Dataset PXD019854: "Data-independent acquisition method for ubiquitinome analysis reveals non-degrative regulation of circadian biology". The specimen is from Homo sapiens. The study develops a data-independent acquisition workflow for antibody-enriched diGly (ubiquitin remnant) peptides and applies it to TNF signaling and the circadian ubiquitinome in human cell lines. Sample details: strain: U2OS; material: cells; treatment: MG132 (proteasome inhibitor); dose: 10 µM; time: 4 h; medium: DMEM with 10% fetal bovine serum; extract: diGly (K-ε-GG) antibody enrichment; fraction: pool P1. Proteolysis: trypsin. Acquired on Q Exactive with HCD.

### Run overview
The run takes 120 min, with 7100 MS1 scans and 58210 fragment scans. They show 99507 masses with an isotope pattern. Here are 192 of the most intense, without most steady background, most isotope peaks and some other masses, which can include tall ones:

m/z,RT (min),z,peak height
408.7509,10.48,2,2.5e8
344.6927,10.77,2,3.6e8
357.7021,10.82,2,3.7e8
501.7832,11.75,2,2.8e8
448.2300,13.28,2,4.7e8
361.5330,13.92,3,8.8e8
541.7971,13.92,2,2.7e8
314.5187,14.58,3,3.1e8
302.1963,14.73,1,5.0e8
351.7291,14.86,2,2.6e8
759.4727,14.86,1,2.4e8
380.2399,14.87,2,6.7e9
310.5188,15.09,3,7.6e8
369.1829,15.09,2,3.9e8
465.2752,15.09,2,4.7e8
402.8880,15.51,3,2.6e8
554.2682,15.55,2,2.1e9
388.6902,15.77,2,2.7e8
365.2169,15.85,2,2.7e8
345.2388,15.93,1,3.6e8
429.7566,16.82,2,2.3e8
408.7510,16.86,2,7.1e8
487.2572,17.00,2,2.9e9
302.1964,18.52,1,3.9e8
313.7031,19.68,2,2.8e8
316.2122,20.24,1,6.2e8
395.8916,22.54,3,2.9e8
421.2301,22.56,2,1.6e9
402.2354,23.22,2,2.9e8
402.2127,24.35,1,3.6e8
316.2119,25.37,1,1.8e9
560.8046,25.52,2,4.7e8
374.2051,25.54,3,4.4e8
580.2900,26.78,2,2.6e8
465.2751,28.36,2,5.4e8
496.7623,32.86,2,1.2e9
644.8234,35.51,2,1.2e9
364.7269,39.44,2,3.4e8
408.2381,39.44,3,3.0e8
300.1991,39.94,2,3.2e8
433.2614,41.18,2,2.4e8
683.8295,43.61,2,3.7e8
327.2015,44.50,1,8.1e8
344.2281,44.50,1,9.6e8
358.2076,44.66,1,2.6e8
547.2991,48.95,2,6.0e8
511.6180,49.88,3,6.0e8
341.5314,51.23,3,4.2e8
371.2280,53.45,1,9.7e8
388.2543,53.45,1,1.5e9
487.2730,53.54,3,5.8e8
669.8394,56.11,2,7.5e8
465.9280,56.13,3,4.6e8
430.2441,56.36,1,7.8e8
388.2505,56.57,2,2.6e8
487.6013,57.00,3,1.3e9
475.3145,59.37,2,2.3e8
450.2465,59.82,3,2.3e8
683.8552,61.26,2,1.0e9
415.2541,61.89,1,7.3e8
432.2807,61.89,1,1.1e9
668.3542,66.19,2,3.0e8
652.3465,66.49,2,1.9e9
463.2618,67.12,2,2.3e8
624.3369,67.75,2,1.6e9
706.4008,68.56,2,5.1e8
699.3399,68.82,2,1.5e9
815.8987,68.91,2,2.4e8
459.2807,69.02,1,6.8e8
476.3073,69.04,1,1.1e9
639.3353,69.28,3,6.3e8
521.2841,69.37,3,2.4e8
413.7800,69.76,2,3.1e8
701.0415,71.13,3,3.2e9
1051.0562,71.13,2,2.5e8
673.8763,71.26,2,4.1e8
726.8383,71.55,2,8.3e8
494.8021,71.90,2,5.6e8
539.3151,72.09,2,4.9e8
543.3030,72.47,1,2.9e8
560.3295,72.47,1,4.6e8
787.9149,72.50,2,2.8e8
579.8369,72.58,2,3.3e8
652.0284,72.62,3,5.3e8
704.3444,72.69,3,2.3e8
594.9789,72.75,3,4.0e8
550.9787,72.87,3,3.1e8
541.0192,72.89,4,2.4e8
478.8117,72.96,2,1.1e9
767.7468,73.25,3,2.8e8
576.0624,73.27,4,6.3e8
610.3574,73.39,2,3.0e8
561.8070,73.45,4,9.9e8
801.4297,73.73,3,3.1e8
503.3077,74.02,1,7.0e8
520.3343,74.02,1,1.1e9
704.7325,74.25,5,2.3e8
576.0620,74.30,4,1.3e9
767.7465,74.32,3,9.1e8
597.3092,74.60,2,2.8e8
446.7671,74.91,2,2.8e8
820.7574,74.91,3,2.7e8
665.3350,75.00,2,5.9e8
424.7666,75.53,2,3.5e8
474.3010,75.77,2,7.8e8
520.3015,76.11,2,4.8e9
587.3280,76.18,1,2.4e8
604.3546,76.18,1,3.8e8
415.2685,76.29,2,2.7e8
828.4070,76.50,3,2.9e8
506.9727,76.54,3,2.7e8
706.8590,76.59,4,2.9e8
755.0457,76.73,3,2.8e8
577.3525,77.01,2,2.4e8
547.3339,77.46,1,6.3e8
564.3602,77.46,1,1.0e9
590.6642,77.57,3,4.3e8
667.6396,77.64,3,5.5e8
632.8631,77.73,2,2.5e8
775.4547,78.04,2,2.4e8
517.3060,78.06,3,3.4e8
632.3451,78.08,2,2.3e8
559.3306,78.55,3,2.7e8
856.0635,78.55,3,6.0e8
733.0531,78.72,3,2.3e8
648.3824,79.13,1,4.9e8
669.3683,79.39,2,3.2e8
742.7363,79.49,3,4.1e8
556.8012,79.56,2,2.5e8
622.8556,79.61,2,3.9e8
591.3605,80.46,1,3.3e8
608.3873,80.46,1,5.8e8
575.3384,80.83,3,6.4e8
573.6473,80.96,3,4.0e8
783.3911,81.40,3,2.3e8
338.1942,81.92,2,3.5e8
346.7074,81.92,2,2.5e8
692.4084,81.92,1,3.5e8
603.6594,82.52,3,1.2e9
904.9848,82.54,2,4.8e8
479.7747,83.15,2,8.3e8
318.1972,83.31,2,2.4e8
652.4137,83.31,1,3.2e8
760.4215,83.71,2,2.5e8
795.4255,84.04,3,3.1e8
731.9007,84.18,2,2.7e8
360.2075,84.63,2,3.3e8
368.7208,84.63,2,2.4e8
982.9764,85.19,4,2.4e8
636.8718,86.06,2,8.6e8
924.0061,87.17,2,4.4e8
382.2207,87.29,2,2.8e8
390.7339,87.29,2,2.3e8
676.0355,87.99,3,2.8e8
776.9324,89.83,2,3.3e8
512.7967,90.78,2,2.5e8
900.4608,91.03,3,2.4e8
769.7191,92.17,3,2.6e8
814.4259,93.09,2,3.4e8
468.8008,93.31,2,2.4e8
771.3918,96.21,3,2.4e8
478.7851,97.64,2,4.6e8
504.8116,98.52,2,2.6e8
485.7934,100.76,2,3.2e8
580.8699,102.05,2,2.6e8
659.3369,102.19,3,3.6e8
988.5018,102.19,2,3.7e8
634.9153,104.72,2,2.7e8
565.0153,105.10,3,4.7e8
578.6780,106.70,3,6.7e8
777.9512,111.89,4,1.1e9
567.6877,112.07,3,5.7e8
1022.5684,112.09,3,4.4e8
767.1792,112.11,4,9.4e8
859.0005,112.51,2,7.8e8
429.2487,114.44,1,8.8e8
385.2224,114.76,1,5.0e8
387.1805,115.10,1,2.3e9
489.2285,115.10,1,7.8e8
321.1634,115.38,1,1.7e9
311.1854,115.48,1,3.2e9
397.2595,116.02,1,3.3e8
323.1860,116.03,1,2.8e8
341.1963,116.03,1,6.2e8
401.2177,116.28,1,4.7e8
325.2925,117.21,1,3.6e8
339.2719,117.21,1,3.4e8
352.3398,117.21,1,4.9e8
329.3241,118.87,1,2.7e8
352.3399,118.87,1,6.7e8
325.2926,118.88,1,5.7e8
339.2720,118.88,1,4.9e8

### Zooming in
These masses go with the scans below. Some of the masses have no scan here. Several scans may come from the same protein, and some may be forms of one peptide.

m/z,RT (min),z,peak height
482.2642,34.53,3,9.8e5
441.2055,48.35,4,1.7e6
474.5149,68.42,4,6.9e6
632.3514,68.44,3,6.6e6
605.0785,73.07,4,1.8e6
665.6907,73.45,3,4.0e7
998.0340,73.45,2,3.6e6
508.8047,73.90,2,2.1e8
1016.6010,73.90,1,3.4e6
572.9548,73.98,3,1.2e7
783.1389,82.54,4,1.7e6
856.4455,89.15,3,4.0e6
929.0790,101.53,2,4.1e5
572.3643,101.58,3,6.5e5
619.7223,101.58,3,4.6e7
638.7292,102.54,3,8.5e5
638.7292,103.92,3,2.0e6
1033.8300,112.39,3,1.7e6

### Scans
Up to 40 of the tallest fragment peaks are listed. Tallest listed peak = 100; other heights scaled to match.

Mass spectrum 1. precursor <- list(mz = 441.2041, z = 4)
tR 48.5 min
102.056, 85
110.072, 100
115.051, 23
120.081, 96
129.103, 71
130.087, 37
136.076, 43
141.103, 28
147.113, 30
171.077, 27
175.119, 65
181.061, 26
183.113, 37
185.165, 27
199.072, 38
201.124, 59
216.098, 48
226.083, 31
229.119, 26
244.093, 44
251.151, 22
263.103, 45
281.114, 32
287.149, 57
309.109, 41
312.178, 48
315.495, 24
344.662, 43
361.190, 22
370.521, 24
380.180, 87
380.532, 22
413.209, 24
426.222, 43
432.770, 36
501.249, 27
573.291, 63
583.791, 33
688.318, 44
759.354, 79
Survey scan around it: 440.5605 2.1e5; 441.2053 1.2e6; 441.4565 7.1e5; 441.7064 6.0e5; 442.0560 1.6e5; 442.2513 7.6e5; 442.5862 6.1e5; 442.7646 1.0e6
Peak identities: no assignments
Possible sequences: not identified

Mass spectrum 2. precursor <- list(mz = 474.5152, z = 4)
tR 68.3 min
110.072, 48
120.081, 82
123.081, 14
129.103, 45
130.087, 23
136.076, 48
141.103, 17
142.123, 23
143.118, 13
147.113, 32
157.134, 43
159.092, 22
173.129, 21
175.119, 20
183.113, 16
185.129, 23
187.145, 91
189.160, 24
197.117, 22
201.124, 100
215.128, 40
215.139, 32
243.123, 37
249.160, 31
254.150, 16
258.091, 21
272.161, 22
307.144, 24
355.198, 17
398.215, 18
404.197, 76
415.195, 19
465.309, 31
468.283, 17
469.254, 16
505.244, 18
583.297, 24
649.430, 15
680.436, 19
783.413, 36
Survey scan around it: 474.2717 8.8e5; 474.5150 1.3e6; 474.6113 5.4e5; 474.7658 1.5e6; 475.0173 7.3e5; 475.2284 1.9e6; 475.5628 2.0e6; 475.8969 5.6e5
Peak identities: 147.11 (y1); 398.22 (y4); 469.25 (y5); 583.30 (y6); 783.41 (y8); 215.14 (b2); 129.10 (y1-H2O); 130.09 (y1-NH3); 468.28 (b5-H2O); 680.44 (b7-H2O); 187.15 (a2); 254.15 (int LSA-H2O); 272.16 (int LSA); 415.20 (int DGK[GG]); 110.07 (immonium H)
Possible sequences:
1. LTLSALVDGK[GG]SINAGGHK | 0.90

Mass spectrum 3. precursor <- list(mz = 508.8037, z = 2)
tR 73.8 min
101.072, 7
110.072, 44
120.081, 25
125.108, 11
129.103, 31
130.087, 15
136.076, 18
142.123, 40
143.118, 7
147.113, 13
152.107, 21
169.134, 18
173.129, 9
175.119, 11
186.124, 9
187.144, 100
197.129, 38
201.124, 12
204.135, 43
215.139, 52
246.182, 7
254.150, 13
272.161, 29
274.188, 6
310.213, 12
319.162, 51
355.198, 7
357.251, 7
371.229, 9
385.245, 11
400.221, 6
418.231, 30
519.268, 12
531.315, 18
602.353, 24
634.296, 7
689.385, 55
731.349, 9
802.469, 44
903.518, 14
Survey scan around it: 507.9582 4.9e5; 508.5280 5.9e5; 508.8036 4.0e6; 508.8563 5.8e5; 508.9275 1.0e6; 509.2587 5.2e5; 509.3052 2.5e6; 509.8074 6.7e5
Peak identities: 147.11 (y1); 204.14 (y2); 319.16 (y3); 418.23 (y4); 531.32 (y5); 602.35 (y6); 689.39 (y7); 802.47 (y8); 903.52 (y9); 215.14 (b2); 129.10 (y1-H2O); 130.09 (y1-NH3); 186.12 (y2-H2O); 400.22 (y4-H2O); 197.13 (b2-H2O); 310.21 (b3-H2O); 187.14 (a2); 173.13 (int LS-CO); 201.12 (int LS); 254.15 (int LSA-H2O); 272.16 (int LSA); 371.23 (int SALV); 385.25 (int LSAL)
Possible sequences:
1. LTLSALVDGK | 0.99

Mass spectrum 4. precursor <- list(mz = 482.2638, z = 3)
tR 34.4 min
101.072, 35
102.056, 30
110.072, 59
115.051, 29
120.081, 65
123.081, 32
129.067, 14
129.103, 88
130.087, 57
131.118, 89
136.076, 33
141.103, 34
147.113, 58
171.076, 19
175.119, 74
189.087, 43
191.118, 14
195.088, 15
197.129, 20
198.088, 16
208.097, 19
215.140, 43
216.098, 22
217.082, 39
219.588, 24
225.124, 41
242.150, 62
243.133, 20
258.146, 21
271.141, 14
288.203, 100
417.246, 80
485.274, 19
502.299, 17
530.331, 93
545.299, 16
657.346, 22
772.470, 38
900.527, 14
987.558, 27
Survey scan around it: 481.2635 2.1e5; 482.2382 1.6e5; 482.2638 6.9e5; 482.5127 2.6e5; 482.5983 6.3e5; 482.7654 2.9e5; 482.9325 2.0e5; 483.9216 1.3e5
Peak identities: 175.12 (y1); 288.20 (y2); 417.25 (y3); 530.33 (y4); 772.47 (y5); 900.53 (y6); 987.56 (y7); 242.15 (b2); 485.27 (y7-H2O^2+); 657.35 (y10-H2O^2+); 225.12 (b2-NH3); 101.07 (immonium Q); 102.06 (immonium E)
Possible sequences:
1. LQSESQK[GG]LEIR | 0.99

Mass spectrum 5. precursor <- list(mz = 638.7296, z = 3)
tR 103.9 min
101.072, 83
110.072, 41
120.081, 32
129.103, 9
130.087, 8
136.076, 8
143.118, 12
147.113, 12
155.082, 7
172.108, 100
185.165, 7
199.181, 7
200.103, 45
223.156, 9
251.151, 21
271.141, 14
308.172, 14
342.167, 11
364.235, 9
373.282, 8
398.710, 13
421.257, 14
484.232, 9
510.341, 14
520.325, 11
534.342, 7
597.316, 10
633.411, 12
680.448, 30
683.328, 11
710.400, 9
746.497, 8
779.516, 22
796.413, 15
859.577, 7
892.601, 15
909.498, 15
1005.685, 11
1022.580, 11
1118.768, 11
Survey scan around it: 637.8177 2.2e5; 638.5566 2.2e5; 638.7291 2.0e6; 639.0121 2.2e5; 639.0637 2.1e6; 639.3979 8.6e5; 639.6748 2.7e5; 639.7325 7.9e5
Peak identities: 147.11 (y1); 373.28 (y3); 510.34 (y4); 680.45 (y6); 779.52 (y7); 892.60 (y8); 1005.69 (y9); 1118.77 (y10); 200.10 (b2); 271.14 (b3); 683.33 (b6); 342.17 (b6^2+); 796.41 (b7); 398.71 (b7^2+); 909.50 (b8); 1022.58 (b9); 129.10 (y1-H2O); 130.09 (y1-NH3); 101.07 (a1); 172.11 (a2); 223.16 (int HL-CO); 251.15 (int HL); 308.17 (int GIH); 364.24 (int HLL); 421.26 (int GIHL); 484.23 (int AFQH); 110.07 (immonium H); 120.08 (immonium F)
Possible sequences:
1. [Carbamidomethyl]-AAAFQHLLLLVGIHLLK | 0.70

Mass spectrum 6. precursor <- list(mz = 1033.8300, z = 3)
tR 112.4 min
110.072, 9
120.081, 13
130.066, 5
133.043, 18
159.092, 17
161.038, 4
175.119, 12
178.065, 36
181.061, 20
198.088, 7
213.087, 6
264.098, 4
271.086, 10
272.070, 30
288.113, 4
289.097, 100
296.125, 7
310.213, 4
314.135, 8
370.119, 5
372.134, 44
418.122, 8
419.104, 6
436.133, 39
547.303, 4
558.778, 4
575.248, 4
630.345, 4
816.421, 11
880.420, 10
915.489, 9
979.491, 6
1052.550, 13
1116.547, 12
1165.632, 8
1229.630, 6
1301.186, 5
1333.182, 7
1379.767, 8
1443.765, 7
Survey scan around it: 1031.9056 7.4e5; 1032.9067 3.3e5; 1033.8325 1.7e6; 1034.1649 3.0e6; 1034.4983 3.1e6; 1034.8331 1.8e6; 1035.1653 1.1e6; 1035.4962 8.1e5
Peak identities: 175.12 (y1); 547.30 (y4); 880.42 (y6); 979.49 (y7); 1116.55 (y8); 558.78 (y8^2+); 1229.63 (y9); 1443.77 (y11); 289.10 (b2); 436.13 (b3); 630.35 (y5-CH4SO); 816.42 (y6-CH4SO); 915.49 (y7-CH4SO); 1052.55 (y8-CH4SO); 1165.63 (y9-CH4SO); 1379.77 (y11-CH4SO); 271.09 (b2-H2O); 272.07 (b2-NH3); 372.13 (b3-CH4SO); 418.12 (b3-H2O); 419.10 (b3-NH3); 133.04 (a1); 213.09 (int PD); 296.13 (int PDT-H2O); 314.14 (int PDT); 575.25 (int PDTFN); 110.07 (immonium H); 120.08 (immonium F); 159.09 (immonium W)
Possible sequences:
1. C[Carbamidomethyl]QM[Oxidation]PDTFNSWFLITLLHVWM[Oxidation]C[Carbamidomethyl]LVR | 0.90

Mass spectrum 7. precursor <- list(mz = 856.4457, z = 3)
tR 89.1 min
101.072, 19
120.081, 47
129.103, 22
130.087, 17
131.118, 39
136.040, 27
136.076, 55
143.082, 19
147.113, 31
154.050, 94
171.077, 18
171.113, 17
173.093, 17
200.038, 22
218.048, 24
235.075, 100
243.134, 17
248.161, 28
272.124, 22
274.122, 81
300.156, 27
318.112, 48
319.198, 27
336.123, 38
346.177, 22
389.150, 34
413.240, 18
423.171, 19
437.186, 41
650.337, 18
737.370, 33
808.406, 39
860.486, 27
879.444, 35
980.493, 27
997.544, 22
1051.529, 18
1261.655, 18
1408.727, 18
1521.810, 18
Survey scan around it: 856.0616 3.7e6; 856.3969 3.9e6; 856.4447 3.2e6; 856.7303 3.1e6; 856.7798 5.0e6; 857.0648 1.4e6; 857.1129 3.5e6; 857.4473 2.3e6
Peak identities: 147.11 (y1); 248.16 (y2); 319.20 (y3); 860.49 (y9); 997.54 (y10); 1261.66 (y12); 1408.73 (y13); 1521.81 (y14); 235.08 (b2); 336.12 (b3); 129.10 (y1-H2O); 130.09 (y1-NH3); 171.08 (b2-CH4SO); 272.12 (b3-CH4SO); 318.11 (b3-H2O); 389.15 (b4-H2O); 171.11 (int GL); 173.09 (int TA); 243.13 (int LE); 300.16 (int GLE); 413.24 (int GLEL); 101.07 (immonium Q); 120.08 (immonium F); 136.08 (immonium Y)
Possible sequences:
1. SM[Oxidation]TAQGLELVLFTYHGNSGLLATK | 0.90
Likely also present: LC[Carbamidomethyl]YVALDFEQEM[Oxidation]ATAASSSSLEK, charge 3, m/z 856.06; its peaks: 274.12 (b2); 437.19 (b3); 650.34 (y6); 737.37 (y7); 808.41 (y8); 879.44 (y9); 980.49 (y10); 1051.53 (y11)

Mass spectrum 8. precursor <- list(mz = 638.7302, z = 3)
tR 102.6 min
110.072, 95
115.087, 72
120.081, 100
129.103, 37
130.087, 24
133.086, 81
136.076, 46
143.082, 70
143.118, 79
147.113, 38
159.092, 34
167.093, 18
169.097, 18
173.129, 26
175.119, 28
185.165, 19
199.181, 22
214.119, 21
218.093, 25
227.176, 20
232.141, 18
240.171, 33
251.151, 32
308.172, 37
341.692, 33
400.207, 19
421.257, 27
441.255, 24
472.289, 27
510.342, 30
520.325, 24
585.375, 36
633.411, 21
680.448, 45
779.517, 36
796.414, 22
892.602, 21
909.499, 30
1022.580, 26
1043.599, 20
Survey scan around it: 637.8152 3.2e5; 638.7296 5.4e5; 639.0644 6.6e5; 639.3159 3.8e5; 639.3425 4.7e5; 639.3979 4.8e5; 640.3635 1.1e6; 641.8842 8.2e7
Peak identities: 147.11 (y1); 510.34 (y4); 680.45 (y6); 779.52 (y7); 892.60 (y8); 143.08 (b2); 214.12 (b3); 796.41 (b7); 909.50 (b8); 1022.58 (b9); 129.10 (y1-H2O); 130.09 (y1-NH3); 115.09 (a2); 199.18 (int LL-CO); 227.18 (int LL); 251.15 (int IH); 308.17 (int H[Carbamidomethyl]L); 421.26 (int H[Carbamidomethyl]LL); 110.07 (immonium H); 120.08 (immonium F)
Possible sequences:
1. AAAFQH[Carbamidomethyl]LLLLVGIHLLK | 0.70

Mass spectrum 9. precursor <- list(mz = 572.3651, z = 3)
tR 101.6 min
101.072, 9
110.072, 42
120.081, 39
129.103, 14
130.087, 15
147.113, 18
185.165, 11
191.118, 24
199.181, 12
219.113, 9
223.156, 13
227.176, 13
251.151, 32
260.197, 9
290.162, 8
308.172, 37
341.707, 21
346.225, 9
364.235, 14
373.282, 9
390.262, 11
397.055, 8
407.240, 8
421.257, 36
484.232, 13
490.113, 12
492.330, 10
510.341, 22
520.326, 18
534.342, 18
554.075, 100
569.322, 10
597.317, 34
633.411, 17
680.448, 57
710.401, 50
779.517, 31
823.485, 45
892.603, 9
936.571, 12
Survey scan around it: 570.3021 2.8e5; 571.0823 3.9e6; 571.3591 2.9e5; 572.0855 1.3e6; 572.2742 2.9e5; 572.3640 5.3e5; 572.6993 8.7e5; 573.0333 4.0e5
Peak identities: 147.11 (y1); 260.20 (y2); 373.28 (y3); 510.34 (y4); 680.45 (y6); 779.52 (y7); 390.26 (y7^2+); 892.60 (y8); 219.11 (b2); 484.23 (b4); 597.32 (b5); 710.40 (b6); 823.49 (b7); 936.57 (b8); 129.10 (y1-H2O); 130.09 (y1-NH3); 492.33 (y4-H2O); 191.12 (a2); 569.32 (a5); 199.18 (int LL-CO); 223.16 (int HL-CO); 227.18 (int LL); 251.15 (int HL); 308.17 (int GIH); 364.24 (int HLL); 407.24 (int VGIH); 421.26 (int GIHL); 101.07 (immonium Q); 110.07 (immonium H); 120.08 (immonium F)
Possible sequences:
1. AFQHLLLLVGIHLLK | 0.99

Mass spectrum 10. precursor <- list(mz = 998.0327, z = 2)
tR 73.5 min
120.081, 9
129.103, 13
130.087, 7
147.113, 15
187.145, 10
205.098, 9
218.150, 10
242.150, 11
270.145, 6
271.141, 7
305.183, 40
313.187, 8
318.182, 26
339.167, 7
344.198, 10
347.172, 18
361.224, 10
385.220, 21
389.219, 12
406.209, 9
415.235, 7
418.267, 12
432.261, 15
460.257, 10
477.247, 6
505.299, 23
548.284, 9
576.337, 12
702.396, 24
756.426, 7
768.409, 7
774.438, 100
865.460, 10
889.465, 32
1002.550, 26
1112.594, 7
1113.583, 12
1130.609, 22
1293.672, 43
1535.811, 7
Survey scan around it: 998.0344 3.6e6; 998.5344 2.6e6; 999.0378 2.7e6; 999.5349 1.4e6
Peak identities: 147.11 (y1); 218.15 (y2); 305.18 (y3); 418.27 (y4); 505.30 (y5); 576.34 (y6); 774.44 (y8); 889.47 (y9); 1002.55 (y10); 1130.61 (y11); 1293.67 (y12); 1535.81 (y13); 768.41 (y13^2+); 205.10 (b2); 318.18 (b3); 389.22 (b4); 460.26 (b5); 702.40 (b6); 865.46 (b7); 129.10 (y1-H2O); 130.09 (y1-NH3); 756.43 (y8-H2O); 1112.59 (y11-H2O); 1113.58 (y11-NH3); 361.22 (a4); 432.26 (a5); 242.15 (int QL); 270.15 (int PTA); 313.19 (int GIAA); 385.22 (int AAK[GG]); 406.21 (int K[GG]Y); 477.25 (int AK[GG]Y); 548.28 (int AAK[GG]Y); 120.08 (immonium F)
Possible sequences:
1. FGIAAK[GG]YQLDPTASISAK | 0.99

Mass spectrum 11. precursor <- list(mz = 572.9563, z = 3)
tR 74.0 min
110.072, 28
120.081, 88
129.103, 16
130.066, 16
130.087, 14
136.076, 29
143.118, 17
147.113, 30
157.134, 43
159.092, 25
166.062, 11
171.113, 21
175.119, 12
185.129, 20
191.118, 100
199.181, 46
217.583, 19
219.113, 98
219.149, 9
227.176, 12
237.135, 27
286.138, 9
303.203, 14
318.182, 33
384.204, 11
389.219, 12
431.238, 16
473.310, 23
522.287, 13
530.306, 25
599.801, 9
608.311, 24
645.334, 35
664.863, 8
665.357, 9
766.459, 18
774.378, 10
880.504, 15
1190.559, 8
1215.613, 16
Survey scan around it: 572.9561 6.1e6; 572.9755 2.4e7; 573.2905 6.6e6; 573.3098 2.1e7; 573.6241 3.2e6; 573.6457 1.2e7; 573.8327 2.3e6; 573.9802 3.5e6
Peak identities: 175.12 (y1); 431.24 (y3); 530.31 (y4); 645.33 (y5); 774.38 (y6); 227.18 (b2); 1190.56 (y9-CH4SO); 199.18 (a2); 384.20 (int VHF); 110.07 (immonium H); 120.08 (immonium F); 159.09 (immonium W)
Possible sequences:
1. IIVHFM[Oxidation]WEDVQQR | 0.99

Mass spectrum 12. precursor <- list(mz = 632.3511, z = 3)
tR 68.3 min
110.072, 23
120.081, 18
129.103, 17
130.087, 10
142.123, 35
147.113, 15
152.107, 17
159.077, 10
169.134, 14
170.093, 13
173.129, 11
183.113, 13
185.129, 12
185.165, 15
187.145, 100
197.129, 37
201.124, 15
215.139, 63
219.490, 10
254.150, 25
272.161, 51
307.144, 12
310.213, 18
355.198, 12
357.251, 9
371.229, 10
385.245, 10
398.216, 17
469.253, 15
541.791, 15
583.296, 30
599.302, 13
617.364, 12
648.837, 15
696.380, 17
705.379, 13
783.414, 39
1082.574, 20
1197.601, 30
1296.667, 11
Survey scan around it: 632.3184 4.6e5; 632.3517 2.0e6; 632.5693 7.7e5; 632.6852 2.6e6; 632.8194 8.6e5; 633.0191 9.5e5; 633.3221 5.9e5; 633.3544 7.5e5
Same neutral mass as scan 2, in a different charge state and at about the same time. Recurring here: that scan's b2, y1, y4, y5, y6 and y8.
Peak identities: 147.11 (y1); 398.22 (y4); 469.25 (y5); 583.30 (y6); 696.38 (y7); 783.41 (y8); 1082.57 (y10); 541.79 (y10^2+); 1197.60 (y11); 599.30 (y11^2+); 1296.67 (y12); 648.84 (y12^2+); 705.38 (y13^2+); 215.14 (b2); 129.10 (y1-H2O); 130.09 (y1-NH3); 197.13 (b2-H2O); 310.21 (b3-H2O); 187.15 (a2); 159.08 (int SA); 173.13 (int LS-CO); 183.11 (int LS-H2O); 185.13 (int AL); 201.12 (int LS); 254.15 (int LSA-H2O); 272.16 (int LSA); 371.23 (int SALV); 385.25 (int LSAL); 110.07 (immonium H)
Possible sequences:
1. LTLSALVDGK[GG]SINAGGHK | 0.99

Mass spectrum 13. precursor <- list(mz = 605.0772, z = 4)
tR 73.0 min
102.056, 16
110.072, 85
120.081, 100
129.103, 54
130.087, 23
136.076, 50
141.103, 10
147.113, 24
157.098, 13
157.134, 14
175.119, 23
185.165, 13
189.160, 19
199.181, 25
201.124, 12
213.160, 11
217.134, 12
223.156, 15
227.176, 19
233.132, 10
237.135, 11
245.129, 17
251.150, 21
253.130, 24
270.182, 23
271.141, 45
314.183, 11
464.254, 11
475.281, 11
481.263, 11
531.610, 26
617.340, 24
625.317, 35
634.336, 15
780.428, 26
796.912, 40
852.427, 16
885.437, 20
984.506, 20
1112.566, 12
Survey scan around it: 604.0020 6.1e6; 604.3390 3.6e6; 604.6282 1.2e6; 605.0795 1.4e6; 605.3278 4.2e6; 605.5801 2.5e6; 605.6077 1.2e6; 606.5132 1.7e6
Peak identities: 175.12 (y1); 634.34 (y5); 885.44 (y8); 984.51 (y9); 1112.57 (y10); 625.32 (y11^2+); 796.91 (y14^2+); 531.61 (y14^3+); 314.18 (b2); 852.43 (y15-H2O^2+); 129.10 (int GV-CO); 157.10 (int GV); 185.17 (int VL-CO); 199.18 (int LL-CO); 213.16 (int VL); 217.13 (int PF-CO); 227.18 (int LL); 237.14 (int VH); 245.13 (int PF); 270.18 (int GVL); 102.06 (immonium E); 110.07 (immonium H); 120.08 (immonium F)
Possible sequences:
1. AK[GG]GVLLEPFVHQVGGHSC[Carbamidomethyl]VLR | 0.90

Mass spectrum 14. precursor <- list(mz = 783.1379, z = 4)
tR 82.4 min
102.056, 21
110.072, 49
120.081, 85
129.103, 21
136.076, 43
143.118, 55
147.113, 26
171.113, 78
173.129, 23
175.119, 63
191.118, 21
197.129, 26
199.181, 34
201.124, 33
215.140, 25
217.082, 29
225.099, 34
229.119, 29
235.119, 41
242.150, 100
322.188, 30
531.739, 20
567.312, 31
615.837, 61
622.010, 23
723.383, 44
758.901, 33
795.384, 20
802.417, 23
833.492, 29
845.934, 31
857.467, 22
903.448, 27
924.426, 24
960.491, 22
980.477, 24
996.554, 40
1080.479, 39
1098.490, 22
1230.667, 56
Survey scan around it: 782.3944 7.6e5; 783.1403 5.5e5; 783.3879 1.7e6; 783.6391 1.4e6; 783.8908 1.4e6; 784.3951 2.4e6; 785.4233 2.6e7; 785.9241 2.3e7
Peak identities: 175.12 (y1); 833.49 (y7); 996.55 (y8); 567.31 (y9^2+); 1230.67 (y10); 615.84 (y10^2+); 723.38 (y13^2+); 758.90 (y14^2+); 802.42 (y15^2+); 845.93 (y16^2+); 903.45 (y17^2+); 795.38 (b7); 924.43 (b8); 1098.49 (b10); 1080.48 (b10-H2O); 199.18 (a2); 143.12 (int VA-CO); 171.11 (int VA); 173.13 (int SI-CO); 201.12 (int SI); 217.08 (int ES); 229.12 (int LD); 235.12 (int PH); 102.06 (immonium E); 110.07 (immonium H); 120.08 (immonium F); 136.08 (immonium Y)
Possible sequences:
1. LLDHGC[Carbamidomethyl]VESSILDSSAGSAPHYEVFVALR | 0.90

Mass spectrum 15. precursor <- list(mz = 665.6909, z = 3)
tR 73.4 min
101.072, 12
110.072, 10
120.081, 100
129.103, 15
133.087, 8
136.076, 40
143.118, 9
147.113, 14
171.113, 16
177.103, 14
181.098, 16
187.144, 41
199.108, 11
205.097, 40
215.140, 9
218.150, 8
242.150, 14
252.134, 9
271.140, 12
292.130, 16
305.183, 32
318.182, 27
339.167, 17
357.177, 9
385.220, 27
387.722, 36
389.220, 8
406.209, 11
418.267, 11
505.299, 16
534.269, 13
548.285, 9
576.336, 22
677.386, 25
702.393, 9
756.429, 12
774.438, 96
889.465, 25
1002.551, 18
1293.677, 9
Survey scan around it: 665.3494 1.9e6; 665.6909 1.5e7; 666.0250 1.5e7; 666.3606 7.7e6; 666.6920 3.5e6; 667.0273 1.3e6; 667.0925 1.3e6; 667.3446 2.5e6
The same neutral mass as scan 10, in a different charge state and at about the same time. Shared peaks include scan 10's y3, y4, y5, y6, y8, y9, y10 and y12.
Peak identities: 147.11 (y1); 218.15 (y2); 305.18 (y3); 418.27 (y4); 505.30 (y5); 576.34 (y6); 677.39 (y7); 774.44 (y8); 387.72 (y8^2+); 889.47 (y9); 1002.55 (y10); 1293.68 (y12); 205.10 (b2); 318.18 (b3); 389.22 (b4); 702.39 (b6); 129.10 (y1-H2O); 756.43 (y8-H2O); 177.10 (a2); 143.12 (int GI-CO); 171.11 (int GI); 181.10 (int PT-H2O); 199.11 (int PT); 242.15 (int QL); 292.13 (int YQ); 357.18 (int QLD); 385.22 (int AAK[GG]); 406.21 (int K[GG]Y); 534.27 (int K[GG]YQ); 548.29 (int AAK[GG]Y); 101.07 (immonium Q); 120.08 (immonium F); 136.08 (immonium Y)
Possible sequences:
1. FGIAAK[GG]YQLDPTASISAK | 0.99

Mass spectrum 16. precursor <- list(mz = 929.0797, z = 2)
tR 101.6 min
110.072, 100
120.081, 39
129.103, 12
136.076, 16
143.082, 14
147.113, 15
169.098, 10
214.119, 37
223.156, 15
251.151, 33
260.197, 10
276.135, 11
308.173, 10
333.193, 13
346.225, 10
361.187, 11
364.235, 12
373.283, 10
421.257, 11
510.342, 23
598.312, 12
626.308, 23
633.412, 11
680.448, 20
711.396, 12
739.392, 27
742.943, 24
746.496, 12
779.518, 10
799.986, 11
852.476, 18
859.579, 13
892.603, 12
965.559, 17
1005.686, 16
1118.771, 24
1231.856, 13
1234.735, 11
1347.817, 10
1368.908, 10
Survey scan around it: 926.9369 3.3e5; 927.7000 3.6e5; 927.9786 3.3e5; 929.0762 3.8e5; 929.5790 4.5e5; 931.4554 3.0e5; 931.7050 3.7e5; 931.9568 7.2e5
Compared with scan 9, this peptide measures about 142.07 Da heavier. The peaks in common include scan 9's y1, y2, y3, y4, y6, y7 and y8. Moved by the same mass: that scan's b2 to 361.19 (b4 here), b4 to 626.31 (b6 here), b5 to 739.39 (b7 here), b6 to 852.48 (b8 here), b7 to 965.56 (b9 here).
Peak identities: 147.11 (y1); 260.20 (y2); 373.28 (y3); 510.34 (y4); 680.45 (y6); 779.52 (y7); 892.60 (y8); 1005.69 (y9); 1118.77 (y10); 1231.86 (y11); 1368.91 (y12); 143.08 (b2); 214.12 (b3); 361.19 (b4); 626.31 (b6); 739.39 (b7); 852.48 (b8); 965.56 (b9); 1234.74 (b12); 1347.82 (b13); 742.94 (b14^2+); 129.10 (y1-H2O); 333.19 (a4); 598.31 (a6); 711.40 (a7); 223.16 (int HL-CO); 251.15 (int HL); 276.14 (int FQ); 308.17 (int GIH); 364.24 (int HLL); 421.26 (int GIHL); 110.07 (immonium H); 120.08 (immonium F)
Possible sequences:
1. AAAFQHLLLLVGIHLLK | 0.99

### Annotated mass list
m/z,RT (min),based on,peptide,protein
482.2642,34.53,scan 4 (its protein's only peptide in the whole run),LQSESQK[GG]LEIR,COG6 (rests on one peptide)
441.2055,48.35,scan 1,no label,-
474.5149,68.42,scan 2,LTLSALVDGK[GG]SINAGGHK,VDAC2
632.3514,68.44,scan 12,LTLSALVDGK[GG]SINAGGHK,VDAC2
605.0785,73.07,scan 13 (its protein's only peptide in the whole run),AK[GG]GVLLEPFVHQVGGHSC[Carbamidomethyl]VLR,IP6K2 (rests on one peptide)
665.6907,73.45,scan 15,FGIAAK[GG]YQLDPTASISAK,VDAC2
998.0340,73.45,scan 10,FGIAAK[GG]YQLDPTASISAK,VDAC2
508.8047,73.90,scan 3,LTLSALVDGK,VDAC2
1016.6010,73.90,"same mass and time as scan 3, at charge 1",LTLSALVDGK,VDAC2
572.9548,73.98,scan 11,IIVHFM[Oxidation]WEDVQQR,UQCC1
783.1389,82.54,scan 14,LLDHGC[Carbamidomethyl]VESSILDSSAGSAPHYEVFVALR,GHDC
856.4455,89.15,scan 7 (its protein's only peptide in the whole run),SM[Oxidation]TAQGLELVLFTYHGNSGLLATK,TENM3 (rests on one peptide)
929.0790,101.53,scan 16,AAAFQHLLLLVGIHLLK,MYBBP1A
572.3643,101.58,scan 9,AFQHLLLLVGIHLLK,MYBBP1A
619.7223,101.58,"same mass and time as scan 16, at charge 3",AAAFQHLLLLVGIHLLK,MYBBP1A
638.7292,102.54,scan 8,AAAFQH[Carbamidomethyl]LLLLVGIHLLK (uncertain),"MYBBP1A, if the peptide is right"
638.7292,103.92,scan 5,[Carbamidomethyl]-AAAFQHLLLLVGIHLLK (uncertain),"MYBBP1A, if the peptide is right"
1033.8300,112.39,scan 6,C[Carbamidomethyl]QM[Oxidation]PDTFNSWFLITLLHVWM[Oxidation]C[Carbamidomethyl]LVR,UQCC1

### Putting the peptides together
- Scans 2, 3, 10, 12 and 15: 3 peptides of Non-selective voltage-gated ion channel VDAC2 (VDAC2, P45880). These scans cover residues 230-247 and 268-285 of its 294 residues.
- Scans 6 and 11: 2 peptides of Ubiquinol-cytochrome c reductase complex assembly factor 1 (UQCC1, Q9NVA1). These scans cover residues 137-160 and 174-186 of its 299 residues.
- Scans 9 and 16: 2 peptides of Myb-binding protein 1A (MYBBP1A, Q9BQG0). These scans cover residues 592-608 of its 1328 residues. Scans 5 and 8 may belong here too.